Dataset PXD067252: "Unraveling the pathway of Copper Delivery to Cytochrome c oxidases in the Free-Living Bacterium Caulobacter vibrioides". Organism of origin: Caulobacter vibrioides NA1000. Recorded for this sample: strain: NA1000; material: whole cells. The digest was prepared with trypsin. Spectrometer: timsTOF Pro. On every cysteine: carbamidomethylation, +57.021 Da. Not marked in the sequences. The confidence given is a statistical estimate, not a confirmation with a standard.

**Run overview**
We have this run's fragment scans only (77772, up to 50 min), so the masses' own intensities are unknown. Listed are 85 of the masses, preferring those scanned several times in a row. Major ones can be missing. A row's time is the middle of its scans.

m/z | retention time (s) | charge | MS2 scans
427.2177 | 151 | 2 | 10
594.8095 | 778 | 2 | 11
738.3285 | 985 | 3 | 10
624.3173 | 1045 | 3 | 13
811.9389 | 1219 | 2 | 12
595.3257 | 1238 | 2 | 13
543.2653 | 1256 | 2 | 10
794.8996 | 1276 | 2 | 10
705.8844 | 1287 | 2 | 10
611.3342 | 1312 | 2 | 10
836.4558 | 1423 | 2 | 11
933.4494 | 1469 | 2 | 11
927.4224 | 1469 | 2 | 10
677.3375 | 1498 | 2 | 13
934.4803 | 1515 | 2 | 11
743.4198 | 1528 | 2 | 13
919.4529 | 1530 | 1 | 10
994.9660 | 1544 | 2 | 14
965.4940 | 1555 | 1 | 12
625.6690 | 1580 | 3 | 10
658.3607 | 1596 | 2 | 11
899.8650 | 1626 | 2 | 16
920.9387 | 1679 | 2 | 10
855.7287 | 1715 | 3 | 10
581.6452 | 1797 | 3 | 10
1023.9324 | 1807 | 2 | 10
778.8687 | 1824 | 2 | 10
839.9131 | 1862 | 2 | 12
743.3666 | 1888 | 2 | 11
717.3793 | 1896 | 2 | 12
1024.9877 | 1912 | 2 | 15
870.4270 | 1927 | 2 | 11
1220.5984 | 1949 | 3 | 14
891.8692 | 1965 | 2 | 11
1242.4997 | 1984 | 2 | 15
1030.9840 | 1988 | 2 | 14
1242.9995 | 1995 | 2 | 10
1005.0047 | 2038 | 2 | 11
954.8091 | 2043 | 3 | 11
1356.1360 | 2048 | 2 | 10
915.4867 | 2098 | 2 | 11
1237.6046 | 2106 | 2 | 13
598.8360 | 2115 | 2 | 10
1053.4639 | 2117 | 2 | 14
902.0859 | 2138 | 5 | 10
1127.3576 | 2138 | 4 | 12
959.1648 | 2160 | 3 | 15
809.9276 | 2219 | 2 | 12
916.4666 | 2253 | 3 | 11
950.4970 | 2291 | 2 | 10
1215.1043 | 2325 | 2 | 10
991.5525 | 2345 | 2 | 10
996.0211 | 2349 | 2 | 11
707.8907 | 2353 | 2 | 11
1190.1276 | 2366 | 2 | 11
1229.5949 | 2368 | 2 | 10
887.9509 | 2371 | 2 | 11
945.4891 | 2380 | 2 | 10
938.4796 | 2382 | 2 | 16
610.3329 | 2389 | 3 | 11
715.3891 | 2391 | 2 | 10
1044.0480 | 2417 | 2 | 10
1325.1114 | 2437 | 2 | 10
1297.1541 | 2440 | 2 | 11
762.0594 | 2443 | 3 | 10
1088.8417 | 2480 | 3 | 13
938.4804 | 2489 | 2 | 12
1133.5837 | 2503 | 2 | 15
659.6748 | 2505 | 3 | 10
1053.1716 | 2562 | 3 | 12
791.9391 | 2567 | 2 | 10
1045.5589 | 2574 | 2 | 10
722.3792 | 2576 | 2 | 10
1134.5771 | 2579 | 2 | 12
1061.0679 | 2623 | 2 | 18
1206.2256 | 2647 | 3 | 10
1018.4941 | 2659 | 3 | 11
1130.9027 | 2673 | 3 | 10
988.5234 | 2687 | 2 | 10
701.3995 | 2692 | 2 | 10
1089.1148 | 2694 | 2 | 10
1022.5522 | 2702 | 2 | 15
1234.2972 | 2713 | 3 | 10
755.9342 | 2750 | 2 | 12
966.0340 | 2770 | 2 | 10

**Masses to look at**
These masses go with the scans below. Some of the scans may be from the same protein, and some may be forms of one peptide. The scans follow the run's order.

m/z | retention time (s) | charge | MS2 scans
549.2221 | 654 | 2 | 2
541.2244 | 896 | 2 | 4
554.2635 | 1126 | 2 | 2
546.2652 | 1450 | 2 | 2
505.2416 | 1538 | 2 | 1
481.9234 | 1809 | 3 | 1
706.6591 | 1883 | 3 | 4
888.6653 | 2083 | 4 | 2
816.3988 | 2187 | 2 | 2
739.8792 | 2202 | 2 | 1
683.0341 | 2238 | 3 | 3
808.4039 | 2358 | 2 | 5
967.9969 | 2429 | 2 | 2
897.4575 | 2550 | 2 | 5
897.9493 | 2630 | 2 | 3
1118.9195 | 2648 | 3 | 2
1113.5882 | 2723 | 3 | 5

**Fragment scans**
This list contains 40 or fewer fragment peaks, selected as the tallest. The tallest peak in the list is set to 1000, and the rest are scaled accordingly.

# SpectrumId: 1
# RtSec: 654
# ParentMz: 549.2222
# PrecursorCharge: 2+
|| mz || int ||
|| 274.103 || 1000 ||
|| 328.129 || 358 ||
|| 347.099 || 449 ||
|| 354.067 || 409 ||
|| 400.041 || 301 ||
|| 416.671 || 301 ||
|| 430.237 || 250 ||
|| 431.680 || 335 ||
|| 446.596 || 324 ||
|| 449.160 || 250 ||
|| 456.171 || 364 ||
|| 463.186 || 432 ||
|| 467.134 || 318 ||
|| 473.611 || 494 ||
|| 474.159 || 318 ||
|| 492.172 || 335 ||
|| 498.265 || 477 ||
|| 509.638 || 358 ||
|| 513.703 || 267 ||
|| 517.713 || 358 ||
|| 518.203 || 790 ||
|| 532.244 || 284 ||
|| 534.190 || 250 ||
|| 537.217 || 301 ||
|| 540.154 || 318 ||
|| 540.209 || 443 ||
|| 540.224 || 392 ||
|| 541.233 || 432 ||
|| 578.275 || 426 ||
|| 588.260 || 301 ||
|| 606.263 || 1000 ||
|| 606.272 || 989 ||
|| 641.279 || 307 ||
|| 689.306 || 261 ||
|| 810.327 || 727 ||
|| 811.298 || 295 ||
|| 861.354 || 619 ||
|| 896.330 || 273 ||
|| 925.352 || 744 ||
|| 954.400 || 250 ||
Shortlist:
  ATDGM[+15.9949]AEACR (strong, 90%)
Protein: Phosphoribosylformylglycinamidine synthase subunit PurL (purL, Q9A5F0)
Matched peaks: y5 at 606.26, y7 +GM[+15.9949] at 810.33, y8 +D at 925.35, y8^2 at 463.19, y9^2 +T at 513.70, b5 at 492.17, y4-17 at 518.20, y5-18 at 588.26, y6-64 at 689.31, y8-64 at 861.35, b5-18 at 474.16, p-18^2 at 540.21, int TDG at 274.10

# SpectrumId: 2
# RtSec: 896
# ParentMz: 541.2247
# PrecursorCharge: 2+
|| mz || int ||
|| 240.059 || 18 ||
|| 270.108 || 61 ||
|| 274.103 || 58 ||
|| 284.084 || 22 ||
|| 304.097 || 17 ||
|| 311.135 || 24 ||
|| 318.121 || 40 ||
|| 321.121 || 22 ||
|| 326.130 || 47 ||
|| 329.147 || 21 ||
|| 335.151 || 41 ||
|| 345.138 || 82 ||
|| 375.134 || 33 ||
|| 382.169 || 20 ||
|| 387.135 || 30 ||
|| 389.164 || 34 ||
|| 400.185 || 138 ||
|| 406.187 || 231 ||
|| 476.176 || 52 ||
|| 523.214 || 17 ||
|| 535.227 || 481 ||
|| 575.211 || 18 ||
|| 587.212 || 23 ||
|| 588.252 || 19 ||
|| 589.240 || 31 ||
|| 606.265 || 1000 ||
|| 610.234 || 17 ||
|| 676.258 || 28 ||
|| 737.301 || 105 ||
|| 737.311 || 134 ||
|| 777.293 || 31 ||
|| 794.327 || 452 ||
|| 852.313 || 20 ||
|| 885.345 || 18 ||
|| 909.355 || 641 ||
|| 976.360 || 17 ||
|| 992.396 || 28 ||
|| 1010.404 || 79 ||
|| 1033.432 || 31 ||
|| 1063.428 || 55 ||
Compared with scan 1, the neutral mass is about 16.00 Da lighter. Recurring here: scan 1's y5. Moved by the same mass: scan 1's b5 to 476.18, y7 to 794.33, y8 to 909.36.
Shortlist:
  ATDGMAEACR (very strong, 99%)
Protein: Phosphoribosylformylglycinamidine synthase subunit PurL (purL, Q9A5F0)
Matched peaks: y2 +CR at 335.15, y3 +A at 406.19, y4 +E at 535.23, y5 +A at 606.27, y6 +M at 737.31, y7 +G at 794.33, y8 +D at 909.36, y9 +T at 1010.40, b4 at 345.14, b5 +M at 476.18, b7 +AE at 676.26, y2-17 at 318.12, y3-17 at 389.16, y5-18 at 588.25, y5-17 at 589.24, y7-17 at 777.29, y9-18 at 992.40, b3-18 at 270.11, int TDG at 274.10, int DGM at 304.10, int DGMA at 375.13

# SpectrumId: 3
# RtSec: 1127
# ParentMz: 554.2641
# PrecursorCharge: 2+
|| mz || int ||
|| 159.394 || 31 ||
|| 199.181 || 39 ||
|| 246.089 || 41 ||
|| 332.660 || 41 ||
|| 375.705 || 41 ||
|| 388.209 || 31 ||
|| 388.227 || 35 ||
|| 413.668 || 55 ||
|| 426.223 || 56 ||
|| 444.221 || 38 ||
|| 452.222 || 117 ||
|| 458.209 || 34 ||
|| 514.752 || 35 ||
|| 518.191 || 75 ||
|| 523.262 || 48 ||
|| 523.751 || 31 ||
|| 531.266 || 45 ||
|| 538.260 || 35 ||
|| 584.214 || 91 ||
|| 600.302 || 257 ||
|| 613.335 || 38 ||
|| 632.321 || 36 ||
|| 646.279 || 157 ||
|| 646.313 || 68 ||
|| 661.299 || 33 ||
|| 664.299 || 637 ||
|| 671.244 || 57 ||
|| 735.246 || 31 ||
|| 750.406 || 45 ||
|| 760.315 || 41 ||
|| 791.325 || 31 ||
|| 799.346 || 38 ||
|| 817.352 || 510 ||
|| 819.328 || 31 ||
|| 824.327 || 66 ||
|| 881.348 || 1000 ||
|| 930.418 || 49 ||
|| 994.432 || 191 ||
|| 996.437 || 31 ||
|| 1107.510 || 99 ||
Shortlist:
  IIGCPDM[+15.9949]ASK (very strong, 99%)
Protein: Phosphoribosylformylglycinamidine synthase subunit PurL (purL, Q9A5F0)
Matched peaks: y4 at 452.22, y6 +PD at 664.30, y7 +C at 824.33, y8 +G at 881.35, y9 +I at 994.43, y6-64 at 600.30, y6-18 at 646.28, y8-64 at 817.35, a2 at 199.18, p at 1107.51, int PDM[+15.9949]AS at 518.19

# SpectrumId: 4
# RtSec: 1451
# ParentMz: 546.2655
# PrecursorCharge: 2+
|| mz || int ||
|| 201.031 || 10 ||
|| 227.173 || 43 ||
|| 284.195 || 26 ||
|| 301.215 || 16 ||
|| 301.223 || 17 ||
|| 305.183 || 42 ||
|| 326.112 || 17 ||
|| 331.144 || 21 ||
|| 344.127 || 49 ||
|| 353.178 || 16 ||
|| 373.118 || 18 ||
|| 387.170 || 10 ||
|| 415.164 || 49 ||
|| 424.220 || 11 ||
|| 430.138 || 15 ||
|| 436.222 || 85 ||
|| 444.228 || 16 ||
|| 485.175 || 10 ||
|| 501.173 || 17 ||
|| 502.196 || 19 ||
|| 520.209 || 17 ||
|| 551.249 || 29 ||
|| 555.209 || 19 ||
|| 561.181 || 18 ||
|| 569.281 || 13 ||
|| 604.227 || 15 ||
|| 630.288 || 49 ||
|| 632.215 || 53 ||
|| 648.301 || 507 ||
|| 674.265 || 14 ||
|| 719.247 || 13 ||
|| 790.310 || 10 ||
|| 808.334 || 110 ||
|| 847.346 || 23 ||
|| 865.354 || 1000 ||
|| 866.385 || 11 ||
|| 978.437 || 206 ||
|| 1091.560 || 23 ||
Compared with scan 3, the neutral mass is about 16.00 Da lighter. Moved by the same mass: scan 3's y4 to 436.22, y6 to 648.30, y7 to 808.33, y8 to 865.35, y9 to 978.44.
Shortlist:
  IIGCPDMASK (very strong, 99%)
Protein: Phosphoribosylformylglycinamidine synthase subunit PurL (purL, Q9A5F0)
Matched peaks: y3 +ASK at 305.18, y4 +M at 436.22, y5 +D at 551.25, y6 +P at 648.30, y7 +C at 808.33, y8 +G at 865.35, y9 +I at 978.44, b2 +II at 227.17, b3 +G at 284.20, b4 +C at 444.23, y6-18 at 630.29, y8-18 at 847.35, int IGC at 331.14, int PDM at 344.13, int CPD at 373.12, int PDMA at 415.16, int GCPD at 430.14, int PDMAS at 502.20

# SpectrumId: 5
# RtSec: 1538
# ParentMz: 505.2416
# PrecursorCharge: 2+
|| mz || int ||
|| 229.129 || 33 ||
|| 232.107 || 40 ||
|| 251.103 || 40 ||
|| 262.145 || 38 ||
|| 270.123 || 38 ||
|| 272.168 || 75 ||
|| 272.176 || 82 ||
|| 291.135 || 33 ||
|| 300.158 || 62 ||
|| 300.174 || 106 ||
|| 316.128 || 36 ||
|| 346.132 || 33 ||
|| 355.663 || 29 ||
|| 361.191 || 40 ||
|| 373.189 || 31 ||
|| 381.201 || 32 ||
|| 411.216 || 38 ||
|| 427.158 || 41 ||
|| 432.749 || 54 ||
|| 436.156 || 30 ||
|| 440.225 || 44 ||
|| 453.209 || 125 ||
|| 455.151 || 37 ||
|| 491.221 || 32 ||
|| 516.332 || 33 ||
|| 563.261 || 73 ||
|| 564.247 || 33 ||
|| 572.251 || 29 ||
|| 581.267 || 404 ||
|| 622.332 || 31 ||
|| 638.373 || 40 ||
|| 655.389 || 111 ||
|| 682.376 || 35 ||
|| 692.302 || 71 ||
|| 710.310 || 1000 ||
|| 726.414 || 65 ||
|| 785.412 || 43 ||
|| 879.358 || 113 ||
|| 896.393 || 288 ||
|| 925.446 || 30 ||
Shortlist:
  LWEQYDR (strong, 95%)
Protein: Phosphoribosylformylglycinamidine synthase subunit PurL (purL, Q9A5F0)
Matched peaks: y3 +YDR at 453.21, y4 +Q at 581.27, y4^2 at 291.14, y5 +E at 710.31, y5^2 at 355.66, y6 +W at 896.39, b2 +LW at 300.17, y4-18 at 563.26, y4-17 at 564.25, y5-18 at 692.30, y6-17 at 879.36, a2 at 272.18, int WE at 316.13

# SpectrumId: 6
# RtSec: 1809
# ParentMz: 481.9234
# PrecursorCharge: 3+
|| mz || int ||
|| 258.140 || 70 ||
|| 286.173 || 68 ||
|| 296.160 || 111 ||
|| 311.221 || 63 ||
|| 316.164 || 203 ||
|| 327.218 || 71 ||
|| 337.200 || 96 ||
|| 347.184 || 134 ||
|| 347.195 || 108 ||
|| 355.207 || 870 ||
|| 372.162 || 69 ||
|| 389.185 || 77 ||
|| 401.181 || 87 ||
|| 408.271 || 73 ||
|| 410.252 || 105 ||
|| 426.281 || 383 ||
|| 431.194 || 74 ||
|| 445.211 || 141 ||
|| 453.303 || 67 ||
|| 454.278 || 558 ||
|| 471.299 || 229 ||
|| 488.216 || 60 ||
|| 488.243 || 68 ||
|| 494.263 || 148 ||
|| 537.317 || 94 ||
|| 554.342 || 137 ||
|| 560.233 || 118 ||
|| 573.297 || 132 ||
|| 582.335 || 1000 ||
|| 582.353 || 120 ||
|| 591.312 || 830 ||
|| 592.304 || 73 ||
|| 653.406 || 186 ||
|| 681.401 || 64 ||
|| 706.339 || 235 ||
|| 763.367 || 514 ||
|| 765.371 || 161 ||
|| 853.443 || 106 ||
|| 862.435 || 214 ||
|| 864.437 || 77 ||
Shortlist:
  RPTVQVGDPFAEK (very strong, 99%)
Protein: Phosphoribosylformylglycinamidine synthase subunit PurL (purL, Q9A5F0)
Matched peaks: y3 +AEK at 347.20, y4 +F at 494.26, y5 +P at 591.31, y5^2 at 296.16, y6 +D at 706.34, y7 +G at 763.37, y8 +V at 862.44, b3 +RPT at 355.21, b4 +V at 454.28, b5 +Q at 582.34, b6 +V at 681.40, b8 +GD at 853.44, y2-18 at 258.14, y5-18 at 573.30, b3-18 at 337.20, a3 at 327.22, a4 at 426.28, a5 at 554.34, a6 at 653.41, int PFA at 316.16, int DPFA at 431.19, int PFAE at 445.21

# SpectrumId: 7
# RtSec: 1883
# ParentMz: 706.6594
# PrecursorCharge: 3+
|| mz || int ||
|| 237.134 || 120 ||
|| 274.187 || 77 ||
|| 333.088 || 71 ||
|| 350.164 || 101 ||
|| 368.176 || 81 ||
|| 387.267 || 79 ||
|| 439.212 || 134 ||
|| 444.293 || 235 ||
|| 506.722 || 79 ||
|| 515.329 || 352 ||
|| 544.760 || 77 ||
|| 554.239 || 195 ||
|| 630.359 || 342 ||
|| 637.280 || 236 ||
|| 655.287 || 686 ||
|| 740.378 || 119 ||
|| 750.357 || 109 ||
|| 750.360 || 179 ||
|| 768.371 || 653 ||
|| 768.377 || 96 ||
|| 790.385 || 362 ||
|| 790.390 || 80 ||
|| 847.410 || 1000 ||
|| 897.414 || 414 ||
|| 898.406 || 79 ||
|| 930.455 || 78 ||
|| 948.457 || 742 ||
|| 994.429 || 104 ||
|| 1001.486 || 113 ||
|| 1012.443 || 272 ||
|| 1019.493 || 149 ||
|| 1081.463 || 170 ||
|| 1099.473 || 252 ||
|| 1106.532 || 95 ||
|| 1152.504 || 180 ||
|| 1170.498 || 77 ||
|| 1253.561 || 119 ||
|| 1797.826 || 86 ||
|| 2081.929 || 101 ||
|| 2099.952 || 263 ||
Shortlist:
  HVMADTLEDSATGCDAGIVR (very strong, 99%)
Protein: Phosphoribosylformylglycinamidine synthase subunit PurL (purL, Q9A5F0)
Matched peaks: y2 +VR at 274.19, y3 +I at 387.27, y4 +G at 444.29, y5 +A at 515.33, y6 +D at 630.36, y7 +C at 790.39, y8 +G at 847.41, y9 +T at 948.46, y10 +A at 1019.49, y11 +S at 1106.53, b2 +HV at 237.13, b3 +M at 368.18, b4 +A at 439.21, b5 +D at 554.24, b6 +T at 655.29, b7 +L at 768.37, b8 +E at 897.41, b9 +D at 1012.44, b9^2 at 506.72, b10 +S at 1099.47, b11 +A at 1170.50, y9-18 at 930.46, y10-18 at 1001.49, y11-18^2 at 544.76, b3-18 at 350.16, b6-18 at 637.28, b7-18 at 750.36, b9-18 at 994.43, b10-18 at 1081.46, b11-18 at 1152.50, b12-18 at 1253.56, a7 at 740.38, int GCD at 333.09

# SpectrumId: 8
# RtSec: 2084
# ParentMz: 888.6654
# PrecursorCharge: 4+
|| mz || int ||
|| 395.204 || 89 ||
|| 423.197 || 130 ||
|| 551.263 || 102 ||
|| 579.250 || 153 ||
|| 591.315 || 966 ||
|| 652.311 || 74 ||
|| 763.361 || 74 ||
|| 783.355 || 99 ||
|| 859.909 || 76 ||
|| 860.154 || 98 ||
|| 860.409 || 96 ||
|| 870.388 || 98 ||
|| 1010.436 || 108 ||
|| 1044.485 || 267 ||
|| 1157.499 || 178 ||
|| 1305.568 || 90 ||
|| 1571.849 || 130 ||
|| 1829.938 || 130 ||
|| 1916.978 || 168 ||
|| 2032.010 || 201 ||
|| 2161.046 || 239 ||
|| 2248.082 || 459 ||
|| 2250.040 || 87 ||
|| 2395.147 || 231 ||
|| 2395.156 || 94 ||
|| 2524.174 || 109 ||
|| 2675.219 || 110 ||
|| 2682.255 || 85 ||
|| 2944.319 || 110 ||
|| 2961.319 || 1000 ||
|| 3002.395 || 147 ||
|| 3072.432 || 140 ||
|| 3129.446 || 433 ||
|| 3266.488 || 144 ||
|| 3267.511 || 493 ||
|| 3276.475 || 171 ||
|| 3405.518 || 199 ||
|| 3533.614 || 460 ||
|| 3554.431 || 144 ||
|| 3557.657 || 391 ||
Relative to scan 6, the neutral mass is about 2107.88 Da heavier. The peaks in common include scan 6's y5 and y7. Moved by the same mass: scan 6's b8 to 2961.32 (b28 here).
Shortlist:
  DGIHGATMSSAEFSEDSEEKRPTVQVGDPFAEK (very strong, 99%)
Protein: Phosphoribosylformylglycinamidine synthase subunit PurL (purL, Q9A5F0)
Matched peaks: y5 at 591.32, y7 +GD at 763.36, y14 at 1571.85, y16 +EE at 1829.94, y17 +S at 1916.98, y18 +D at 2032.01, y19 +E at 2161.05, y20 +S at 2248.08, y21 +F at 2395.15, y22 +E at 2524.17, y24 +SA at 2682.26, y28 at 3072.43, y29 +G at 3129.45, y30 +H at 3266.49, y32^4 +GI at 859.91, b4 at 423.20, b6 +GA at 551.26, b7 +T at 652.31, b8 +M at 783.36, b9 +S at 870.39, b12 +SAE at 1157.50, b12^2 at 579.25, b28 at 2961.32, b31 +PFA at 3276.48, b32 +E at 3405.52, b11-18 at 1010.44, b28-17 at 2944.32, a4 at 395.20, y32^4 iso1 at 860.15, y32^4 iso2 at 860.41, y30 iso1 at 3267.51

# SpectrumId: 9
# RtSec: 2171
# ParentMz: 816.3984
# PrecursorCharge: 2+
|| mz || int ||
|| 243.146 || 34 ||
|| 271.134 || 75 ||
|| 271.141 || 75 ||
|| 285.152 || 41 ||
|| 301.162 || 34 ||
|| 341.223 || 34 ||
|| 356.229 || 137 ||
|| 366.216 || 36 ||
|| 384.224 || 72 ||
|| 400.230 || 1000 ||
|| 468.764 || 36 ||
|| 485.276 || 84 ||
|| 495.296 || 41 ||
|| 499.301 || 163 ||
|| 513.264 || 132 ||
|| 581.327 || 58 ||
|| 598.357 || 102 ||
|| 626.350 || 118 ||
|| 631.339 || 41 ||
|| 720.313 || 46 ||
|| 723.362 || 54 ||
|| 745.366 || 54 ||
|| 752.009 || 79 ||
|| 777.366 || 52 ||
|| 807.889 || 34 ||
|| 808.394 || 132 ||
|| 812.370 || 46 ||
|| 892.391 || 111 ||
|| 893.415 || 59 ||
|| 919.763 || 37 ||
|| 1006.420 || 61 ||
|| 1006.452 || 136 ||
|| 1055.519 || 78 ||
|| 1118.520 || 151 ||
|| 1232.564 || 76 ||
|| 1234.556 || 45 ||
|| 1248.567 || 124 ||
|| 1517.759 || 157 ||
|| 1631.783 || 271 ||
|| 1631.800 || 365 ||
Shortlist:
  GGVGIELNM[+15.9949]DMVPQR (very strong, 98%)
Protein: Phosphoribosylformylglycinamidine synthase subunit PurL (purL, Q9A5F0)
Matched peaks: y3 +PQR at 400.23, y4 +V at 499.30, y6 +DM at 745.37, y7 +M[+15.9949] at 892.39, y8 +N at 1006.45, y10 +EL at 1248.57, y13 +VGI at 1517.76, b4 at 271.14, b5 +I at 384.22, b6 +E at 513.26, b7 +L at 626.35, b12 at 1232.56, b5-18 at 366.22, b8-17 at 723.36, a4 at 243.15, a5 at 356.23, a6 at 485.28, a7 at 598.36, p-17^2 at 807.89, p at 1631.78

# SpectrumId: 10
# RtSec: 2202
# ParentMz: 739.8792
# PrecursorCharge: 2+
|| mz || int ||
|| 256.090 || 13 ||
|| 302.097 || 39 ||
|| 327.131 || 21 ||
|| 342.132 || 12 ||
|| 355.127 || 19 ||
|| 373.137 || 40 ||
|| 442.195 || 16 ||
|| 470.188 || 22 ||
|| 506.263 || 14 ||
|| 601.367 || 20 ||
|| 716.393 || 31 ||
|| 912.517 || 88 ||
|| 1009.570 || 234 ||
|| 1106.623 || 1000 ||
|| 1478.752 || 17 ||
Shortlist:
  EDGAPPPVDLALER (strong, 90%)
Protein: Phosphoribosylformylglycinamidine synthase subunit PurL (purL, Q9A5F0)
Matched peaks: y5 at 601.37, y6 +D at 716.39, y8 +PV at 912.52, y9 +P at 1009.57, y10 +P at 1106.62, b3 +EDG at 302.10, b4 +A at 373.14, b5 +P at 470.19, b4-18 at 355.13, a5 at 442.20, p at 1478.75, int PPPVD at 506.26

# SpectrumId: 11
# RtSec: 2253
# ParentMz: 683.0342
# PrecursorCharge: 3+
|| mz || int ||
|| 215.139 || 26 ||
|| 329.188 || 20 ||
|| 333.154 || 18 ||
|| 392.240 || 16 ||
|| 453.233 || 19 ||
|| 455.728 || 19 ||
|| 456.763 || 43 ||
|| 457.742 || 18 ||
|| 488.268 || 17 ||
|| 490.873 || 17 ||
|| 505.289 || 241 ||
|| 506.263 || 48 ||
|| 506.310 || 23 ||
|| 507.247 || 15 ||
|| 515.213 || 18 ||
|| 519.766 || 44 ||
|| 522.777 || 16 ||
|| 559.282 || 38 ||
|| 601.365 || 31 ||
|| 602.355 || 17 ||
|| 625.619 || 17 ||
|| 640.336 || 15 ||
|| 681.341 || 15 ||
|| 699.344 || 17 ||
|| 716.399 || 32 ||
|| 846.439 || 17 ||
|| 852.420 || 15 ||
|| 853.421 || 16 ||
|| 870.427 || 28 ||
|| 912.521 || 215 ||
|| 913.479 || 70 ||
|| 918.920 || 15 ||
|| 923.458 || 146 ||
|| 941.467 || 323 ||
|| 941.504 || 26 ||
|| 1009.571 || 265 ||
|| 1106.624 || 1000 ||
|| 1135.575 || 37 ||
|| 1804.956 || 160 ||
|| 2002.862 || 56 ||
Relative to scan 10, this peptide measures about 568.34 Da heavier. Shared peaks include that scan's y5, y6, y8, y9 and y10. Moved by the same mass: scan 10's b3 to 870.43 (b8 here), b4 to 941.47 (b9 here).
Shortlist:
  EILGREDGAPPPVDLALER (strong, 90%)
Protein: Phosphoribosylformylglycinamidine synthase subunit PurL (purL, Q9A5F0)
Matched peaks: y5 at 601.37, y6 +D at 716.40, y8 +PV at 912.52, y8^2 at 456.76, y9 +P at 1009.57, y9^2 at 505.29, y10 +P at 1106.62, y16^2 at 846.44, y17 +L at 1804.96, b8 at 870.43, b9 +A at 941.47, b10^2 +P at 519.77, b11 +P at 1135.58, b8-18 at 852.42, b9-18 at 923.46, b11-18^2 at 559.28, a2 at 215.14, a9 at 913.48, int PPPVD at 506.26, b8-18 iso1 at 853.42

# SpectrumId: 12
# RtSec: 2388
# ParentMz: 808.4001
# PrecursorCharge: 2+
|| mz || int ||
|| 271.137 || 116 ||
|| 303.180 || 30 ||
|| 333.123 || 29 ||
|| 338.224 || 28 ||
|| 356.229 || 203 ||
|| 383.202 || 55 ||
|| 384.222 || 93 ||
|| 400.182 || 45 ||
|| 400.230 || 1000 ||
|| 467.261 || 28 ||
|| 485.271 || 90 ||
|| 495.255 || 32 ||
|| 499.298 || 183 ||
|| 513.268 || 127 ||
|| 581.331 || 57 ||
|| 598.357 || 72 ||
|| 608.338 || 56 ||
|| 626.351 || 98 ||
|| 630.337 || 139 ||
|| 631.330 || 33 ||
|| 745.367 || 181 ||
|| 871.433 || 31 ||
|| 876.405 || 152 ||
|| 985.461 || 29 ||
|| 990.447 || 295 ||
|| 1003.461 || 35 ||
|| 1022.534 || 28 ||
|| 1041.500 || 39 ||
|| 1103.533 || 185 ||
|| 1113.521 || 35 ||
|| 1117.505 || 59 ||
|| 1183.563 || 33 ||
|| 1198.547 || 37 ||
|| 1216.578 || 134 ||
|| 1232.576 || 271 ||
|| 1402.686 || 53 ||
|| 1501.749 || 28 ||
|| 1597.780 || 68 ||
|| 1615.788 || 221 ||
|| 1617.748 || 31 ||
Against scan 9, the neutral mass is about 16.00 Da lighter. The peaks in common include scan 9's b4, b5, b6, b7, y3, y4 and y6. Moved by the same mass: scan 9's b12 to 1216.58, y7 to 876.41, y8 to 990.45, y10 to 1232.58, y13 to 1501.75.
Shortlist:
  GGVGIELNMDMVPQR (very strong, 99%)
Protein: Phosphoribosylformylglycinamidine synthase subunit PurL (purL, Q9A5F0)
Matched peaks: y2 +QR at 303.18, y3 +P at 400.23, y4 +V at 499.30, y5 +M at 630.34, y6 +D at 745.37, y7 +M at 876.41, y8 +N at 990.45, y9 +L at 1103.53, y10 +E at 1232.58, y12 +GI at 1402.69, y13 +V at 1501.75, b4 at 271.14, b5 +I at 384.22, b6 +E at 513.27, b7 +L at 626.35, b9 +NM at 871.43, b11 +DM at 1117.51, b12 +V at 1216.58, y3-17 at 383.20, b6-18 at 495.26, b7-18 at 608.34, b12-18 at 1198.55, a5 at 356.23, a6 at 485.27, a7 at 598.36, p at 1615.79

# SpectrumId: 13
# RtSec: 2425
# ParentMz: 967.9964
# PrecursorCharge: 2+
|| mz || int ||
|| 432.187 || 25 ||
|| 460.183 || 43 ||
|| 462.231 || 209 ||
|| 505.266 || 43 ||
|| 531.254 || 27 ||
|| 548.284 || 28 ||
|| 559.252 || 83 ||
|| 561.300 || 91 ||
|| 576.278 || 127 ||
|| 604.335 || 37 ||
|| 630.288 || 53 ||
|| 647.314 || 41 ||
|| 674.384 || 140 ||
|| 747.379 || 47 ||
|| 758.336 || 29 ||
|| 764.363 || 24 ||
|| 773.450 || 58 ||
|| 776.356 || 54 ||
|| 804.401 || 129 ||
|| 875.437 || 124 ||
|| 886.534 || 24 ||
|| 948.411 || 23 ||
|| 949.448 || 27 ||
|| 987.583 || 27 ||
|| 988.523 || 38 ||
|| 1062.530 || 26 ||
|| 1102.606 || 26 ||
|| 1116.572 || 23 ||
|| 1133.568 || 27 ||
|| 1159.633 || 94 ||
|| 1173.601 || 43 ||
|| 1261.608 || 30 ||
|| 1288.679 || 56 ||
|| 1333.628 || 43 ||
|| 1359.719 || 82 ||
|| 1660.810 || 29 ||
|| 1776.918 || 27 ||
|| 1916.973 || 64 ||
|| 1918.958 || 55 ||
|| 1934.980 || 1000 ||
Shortlist:
  TGFGNVAEGDTLVLVGETR (very strong, 99%)
Protein: Phosphoribosylformylglycinamidine synthase subunit PurL (purL, Q9A5F0)
Matched peaks: y4 at 462.23, y5 +V at 561.30, y6 +L at 674.38, y7 +V at 773.45, y8 +L at 886.53, y9 +T at 987.58, y10 +D at 1102.61, y11 +G at 1159.63, y12 +E at 1288.68, y13 +A at 1359.72, y17 at 1776.92, b6 at 576.28, b7 +A at 647.31, b8 +E at 776.36, b10 +GD at 948.41, b13 +TLV at 1261.61, b5-17 at 460.18, b6-17 at 559.25, b7-17 at 630.29, a6 at 548.28, p at 1934.98

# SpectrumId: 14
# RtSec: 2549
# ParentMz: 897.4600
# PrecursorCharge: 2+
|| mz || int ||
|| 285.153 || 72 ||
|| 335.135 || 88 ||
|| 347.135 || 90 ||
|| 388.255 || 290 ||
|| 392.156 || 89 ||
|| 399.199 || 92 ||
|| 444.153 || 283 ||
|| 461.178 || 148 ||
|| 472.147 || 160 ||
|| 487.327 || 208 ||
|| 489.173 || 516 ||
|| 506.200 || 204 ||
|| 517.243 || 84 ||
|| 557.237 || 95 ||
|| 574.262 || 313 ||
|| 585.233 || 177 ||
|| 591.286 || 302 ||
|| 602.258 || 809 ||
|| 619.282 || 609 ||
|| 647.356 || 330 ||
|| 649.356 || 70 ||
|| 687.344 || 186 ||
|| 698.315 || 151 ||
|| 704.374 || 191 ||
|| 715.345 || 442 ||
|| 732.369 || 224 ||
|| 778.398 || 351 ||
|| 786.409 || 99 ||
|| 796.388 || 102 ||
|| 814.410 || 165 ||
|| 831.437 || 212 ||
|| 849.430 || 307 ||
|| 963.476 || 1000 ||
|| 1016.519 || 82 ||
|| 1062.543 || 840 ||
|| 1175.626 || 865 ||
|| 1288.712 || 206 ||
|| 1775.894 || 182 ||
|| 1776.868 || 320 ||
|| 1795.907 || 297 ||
Shortlist:
  GYNGNILVNAMCVGLAK (very strong, 99%)
Protein: Phosphoribosylformylglycinamidine synthase subunit PurL (purL, Q9A5F0)
Matched peaks: y4 at 388.26, y5 +V at 487.33, y6 +C at 647.36, y7 +M at 778.40, y8 +A at 849.43, y9 +N at 963.48, y10 +V at 1062.54, y11 +L at 1175.63, y12 +I at 1288.71, b3 +GYN at 335.14, b4 +G at 392.16, b5 +N at 506.20, b6 +I at 619.28, b7 +L at 732.37, b8 +V at 831.44, b10 +NA at 1016.52, b5-17 at 489.17, b6-17 at 602.26, b7-17 at 715.35, b8-17 at 814.41, a6 at 591.29, a7 at 704.37, int NGNI at 399.20

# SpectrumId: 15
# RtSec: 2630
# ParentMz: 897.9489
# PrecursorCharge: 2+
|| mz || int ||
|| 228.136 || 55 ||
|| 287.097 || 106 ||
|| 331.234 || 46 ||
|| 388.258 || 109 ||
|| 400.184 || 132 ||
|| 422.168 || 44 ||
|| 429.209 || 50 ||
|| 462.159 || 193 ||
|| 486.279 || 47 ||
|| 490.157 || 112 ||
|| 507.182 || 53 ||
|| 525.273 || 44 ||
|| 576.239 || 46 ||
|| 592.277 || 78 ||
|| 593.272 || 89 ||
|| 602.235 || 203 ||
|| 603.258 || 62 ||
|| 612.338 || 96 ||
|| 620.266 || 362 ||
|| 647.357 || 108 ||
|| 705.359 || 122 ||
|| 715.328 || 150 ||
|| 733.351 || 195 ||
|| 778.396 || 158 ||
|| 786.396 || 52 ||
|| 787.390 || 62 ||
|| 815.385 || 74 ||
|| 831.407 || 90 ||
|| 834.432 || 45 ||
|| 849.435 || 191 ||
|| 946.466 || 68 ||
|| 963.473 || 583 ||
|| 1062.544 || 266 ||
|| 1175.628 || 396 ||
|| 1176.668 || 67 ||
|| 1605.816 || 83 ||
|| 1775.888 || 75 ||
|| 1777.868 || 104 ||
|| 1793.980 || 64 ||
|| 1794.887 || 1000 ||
Compared with scan 14, this peptide measures about 0.98 Da heavier. Recurring here: that scan's y4, y6, y7, y8, y9, y10 and y11. Moved by the same mass: that scan's b5 to 507.18, b6 to 620.27, b7 to 733.35.
Shortlist:
  GYN[+0.9840]GNILVNAMCVGLAK (strong, 90%)
  GYNGN[+0.9840]ILVNAMCVGLAK (very weak, 5%)
Protein: Phosphoribosylformylglycinamidine synthase subunit PurL (purL, Q9A5F0)
Matched peaks under the best match: y3 +LAK at 331.23, y4 +G at 388.26, y6 +CV at 647.36, y7 +M at 778.40, y8 +A at 849.44, y9 +N at 963.47, y10 +V at 1062.54, y11 +L at 1175.63, b5 at 507.18, b6 +I at 620.27, b7 +L at 733.35, b9 +VN at 946.47, b5-17 at 490.16, b8-17 at 815.39, a6 at 592.28, a7 at 705.36, p at 1794.89, int NI at 228.14, int N[+0.9840]GN at 287.10, int N[+0.9840]GNI at 400.18

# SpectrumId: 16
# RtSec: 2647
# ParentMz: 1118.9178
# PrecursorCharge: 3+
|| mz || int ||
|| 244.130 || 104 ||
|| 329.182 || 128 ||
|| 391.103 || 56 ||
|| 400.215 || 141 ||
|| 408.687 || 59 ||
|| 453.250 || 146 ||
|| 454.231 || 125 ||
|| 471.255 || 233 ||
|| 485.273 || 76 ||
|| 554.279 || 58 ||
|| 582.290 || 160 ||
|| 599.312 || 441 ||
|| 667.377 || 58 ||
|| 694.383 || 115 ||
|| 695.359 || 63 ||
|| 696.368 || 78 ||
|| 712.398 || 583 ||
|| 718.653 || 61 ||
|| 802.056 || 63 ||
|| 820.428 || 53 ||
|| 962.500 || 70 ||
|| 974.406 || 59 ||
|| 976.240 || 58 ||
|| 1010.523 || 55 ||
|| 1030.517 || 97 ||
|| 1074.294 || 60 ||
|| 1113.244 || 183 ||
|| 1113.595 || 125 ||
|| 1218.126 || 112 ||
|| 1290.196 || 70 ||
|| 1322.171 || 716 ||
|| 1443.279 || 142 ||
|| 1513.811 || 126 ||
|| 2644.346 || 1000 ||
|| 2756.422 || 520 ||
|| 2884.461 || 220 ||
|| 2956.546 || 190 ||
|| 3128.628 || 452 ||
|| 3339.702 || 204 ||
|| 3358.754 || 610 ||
Shortlist:
  NLTAAGALPIAITDNLNFGSPEKPETM[+15.9949]GQIVR (weak, 60%)
  anything else (weak, 40%)
Protein: Phosphoribosylformylglycinamidine synthase subunit PurL (purL, Q9A5F0), if the peptide is right
Matched peaks: y7 at 820.43, y24^2 at 1322.17, y25 +L at 2756.42, y27 +GA at 2884.46, b3 +NLT at 329.18, b4 +A at 400.22, b5 +A at 471.26, b7 +GA at 599.31, b8 +L at 712.40, b5-18 at 453.25, b5-17 at 454.23, b7-17 at 582.29, b8-18 at 694.38, b8-17 at 695.36, p-17^3 at 1113.24, int TAA at 244.13

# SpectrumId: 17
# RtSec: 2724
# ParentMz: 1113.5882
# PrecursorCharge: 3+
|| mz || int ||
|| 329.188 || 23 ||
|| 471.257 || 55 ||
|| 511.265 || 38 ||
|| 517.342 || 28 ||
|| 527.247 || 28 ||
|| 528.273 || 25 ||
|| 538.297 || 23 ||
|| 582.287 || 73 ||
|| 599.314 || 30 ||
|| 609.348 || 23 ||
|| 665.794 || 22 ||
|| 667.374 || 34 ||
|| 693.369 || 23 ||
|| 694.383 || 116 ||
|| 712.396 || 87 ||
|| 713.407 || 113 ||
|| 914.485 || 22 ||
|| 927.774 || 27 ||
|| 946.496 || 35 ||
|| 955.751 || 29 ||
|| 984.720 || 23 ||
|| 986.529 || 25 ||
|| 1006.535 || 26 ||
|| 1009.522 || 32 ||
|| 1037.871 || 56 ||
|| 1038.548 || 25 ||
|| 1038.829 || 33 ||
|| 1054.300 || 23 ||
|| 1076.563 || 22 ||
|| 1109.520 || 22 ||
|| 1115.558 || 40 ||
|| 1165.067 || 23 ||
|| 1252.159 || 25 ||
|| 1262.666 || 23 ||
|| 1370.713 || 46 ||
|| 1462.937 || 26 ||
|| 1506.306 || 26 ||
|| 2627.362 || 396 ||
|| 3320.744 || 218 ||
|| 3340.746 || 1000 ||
Shortlist:
  NLTAAGALPIAITDNLNFGSPEKPETMGQIVR (weak, 60%)
  anything else (weak, 40%)
Protein: Phosphoribosylformylglycinamidine synthase subunit PurL (purL, Q9A5F0), if the peptide is right
Matched peaks: y24 at 2627.36, y25^2 +L at 1370.71, y30^3 at 1037.87, b3 +NLT at 329.19, b5 +AA at 471.26, b6 +G at 528.27, b7 +A at 599.31, b8 +L at 712.40, y21-17^2 at 1165.07, b7-17 at 582.29, b8-18 at 694.38

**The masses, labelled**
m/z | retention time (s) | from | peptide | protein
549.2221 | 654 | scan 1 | ATDGM[+15.9949]AEACR | purL
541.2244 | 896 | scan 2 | ATDGMAEACR | purL
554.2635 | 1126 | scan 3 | IIGCPDM[+15.9949]ASK | purL
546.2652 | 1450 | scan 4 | IIGCPDMASK | purL
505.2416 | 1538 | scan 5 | LWEQYDR | purL
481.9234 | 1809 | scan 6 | RPTVQVGDPFAEK | purL
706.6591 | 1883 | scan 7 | HVMADTLEDSATGCDAGIVR | purL
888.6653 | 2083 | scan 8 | DGIHGATMSSAEFSEDSEEKRPTVQVGDPFAEK | purL
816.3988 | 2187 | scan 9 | GGVGIELNM[+15.9949]DMVPQR | purL
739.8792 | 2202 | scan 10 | EDGAPPPVDLALER | purL
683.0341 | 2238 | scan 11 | EILGREDGAPPPVDLALER | purL
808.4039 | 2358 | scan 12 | GGVGIELNMDMVPQR | purL
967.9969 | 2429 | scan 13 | TGFGNVAEGDTLVLVGETR | purL
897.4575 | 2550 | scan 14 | GYNGNILVNAMCVGLAK | purL
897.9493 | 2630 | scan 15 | GYN[+0.9840]GNILVNAMCVGLAK (site uncertain) | purL
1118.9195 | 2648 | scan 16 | NLTAAGALPIAITDNLNFGSPEKPETM[+15.9949]GQIVR (uncertain) | purL, if the peptide is right
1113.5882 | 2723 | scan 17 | NLTAAGALPIAITDNLNFGSPEKPETMGQIVR (uncertain) | purL, if the peptide is right

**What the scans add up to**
- Scans 1, 2, 3, 4, 5, 6, 7, 8, 9, 10, 11, 12, 13, 14 and 15: 11 peptides of Phosphoribosylformylglycinamidine synthase subunit PurL (purL, Q9A5F0). These scans cover residues 177-193, 219-251, 288-302, 410-419, 422-448, 517-526, 567-585 and 596-614 of its 739 residues. Scans 16 and 17 may belong here too.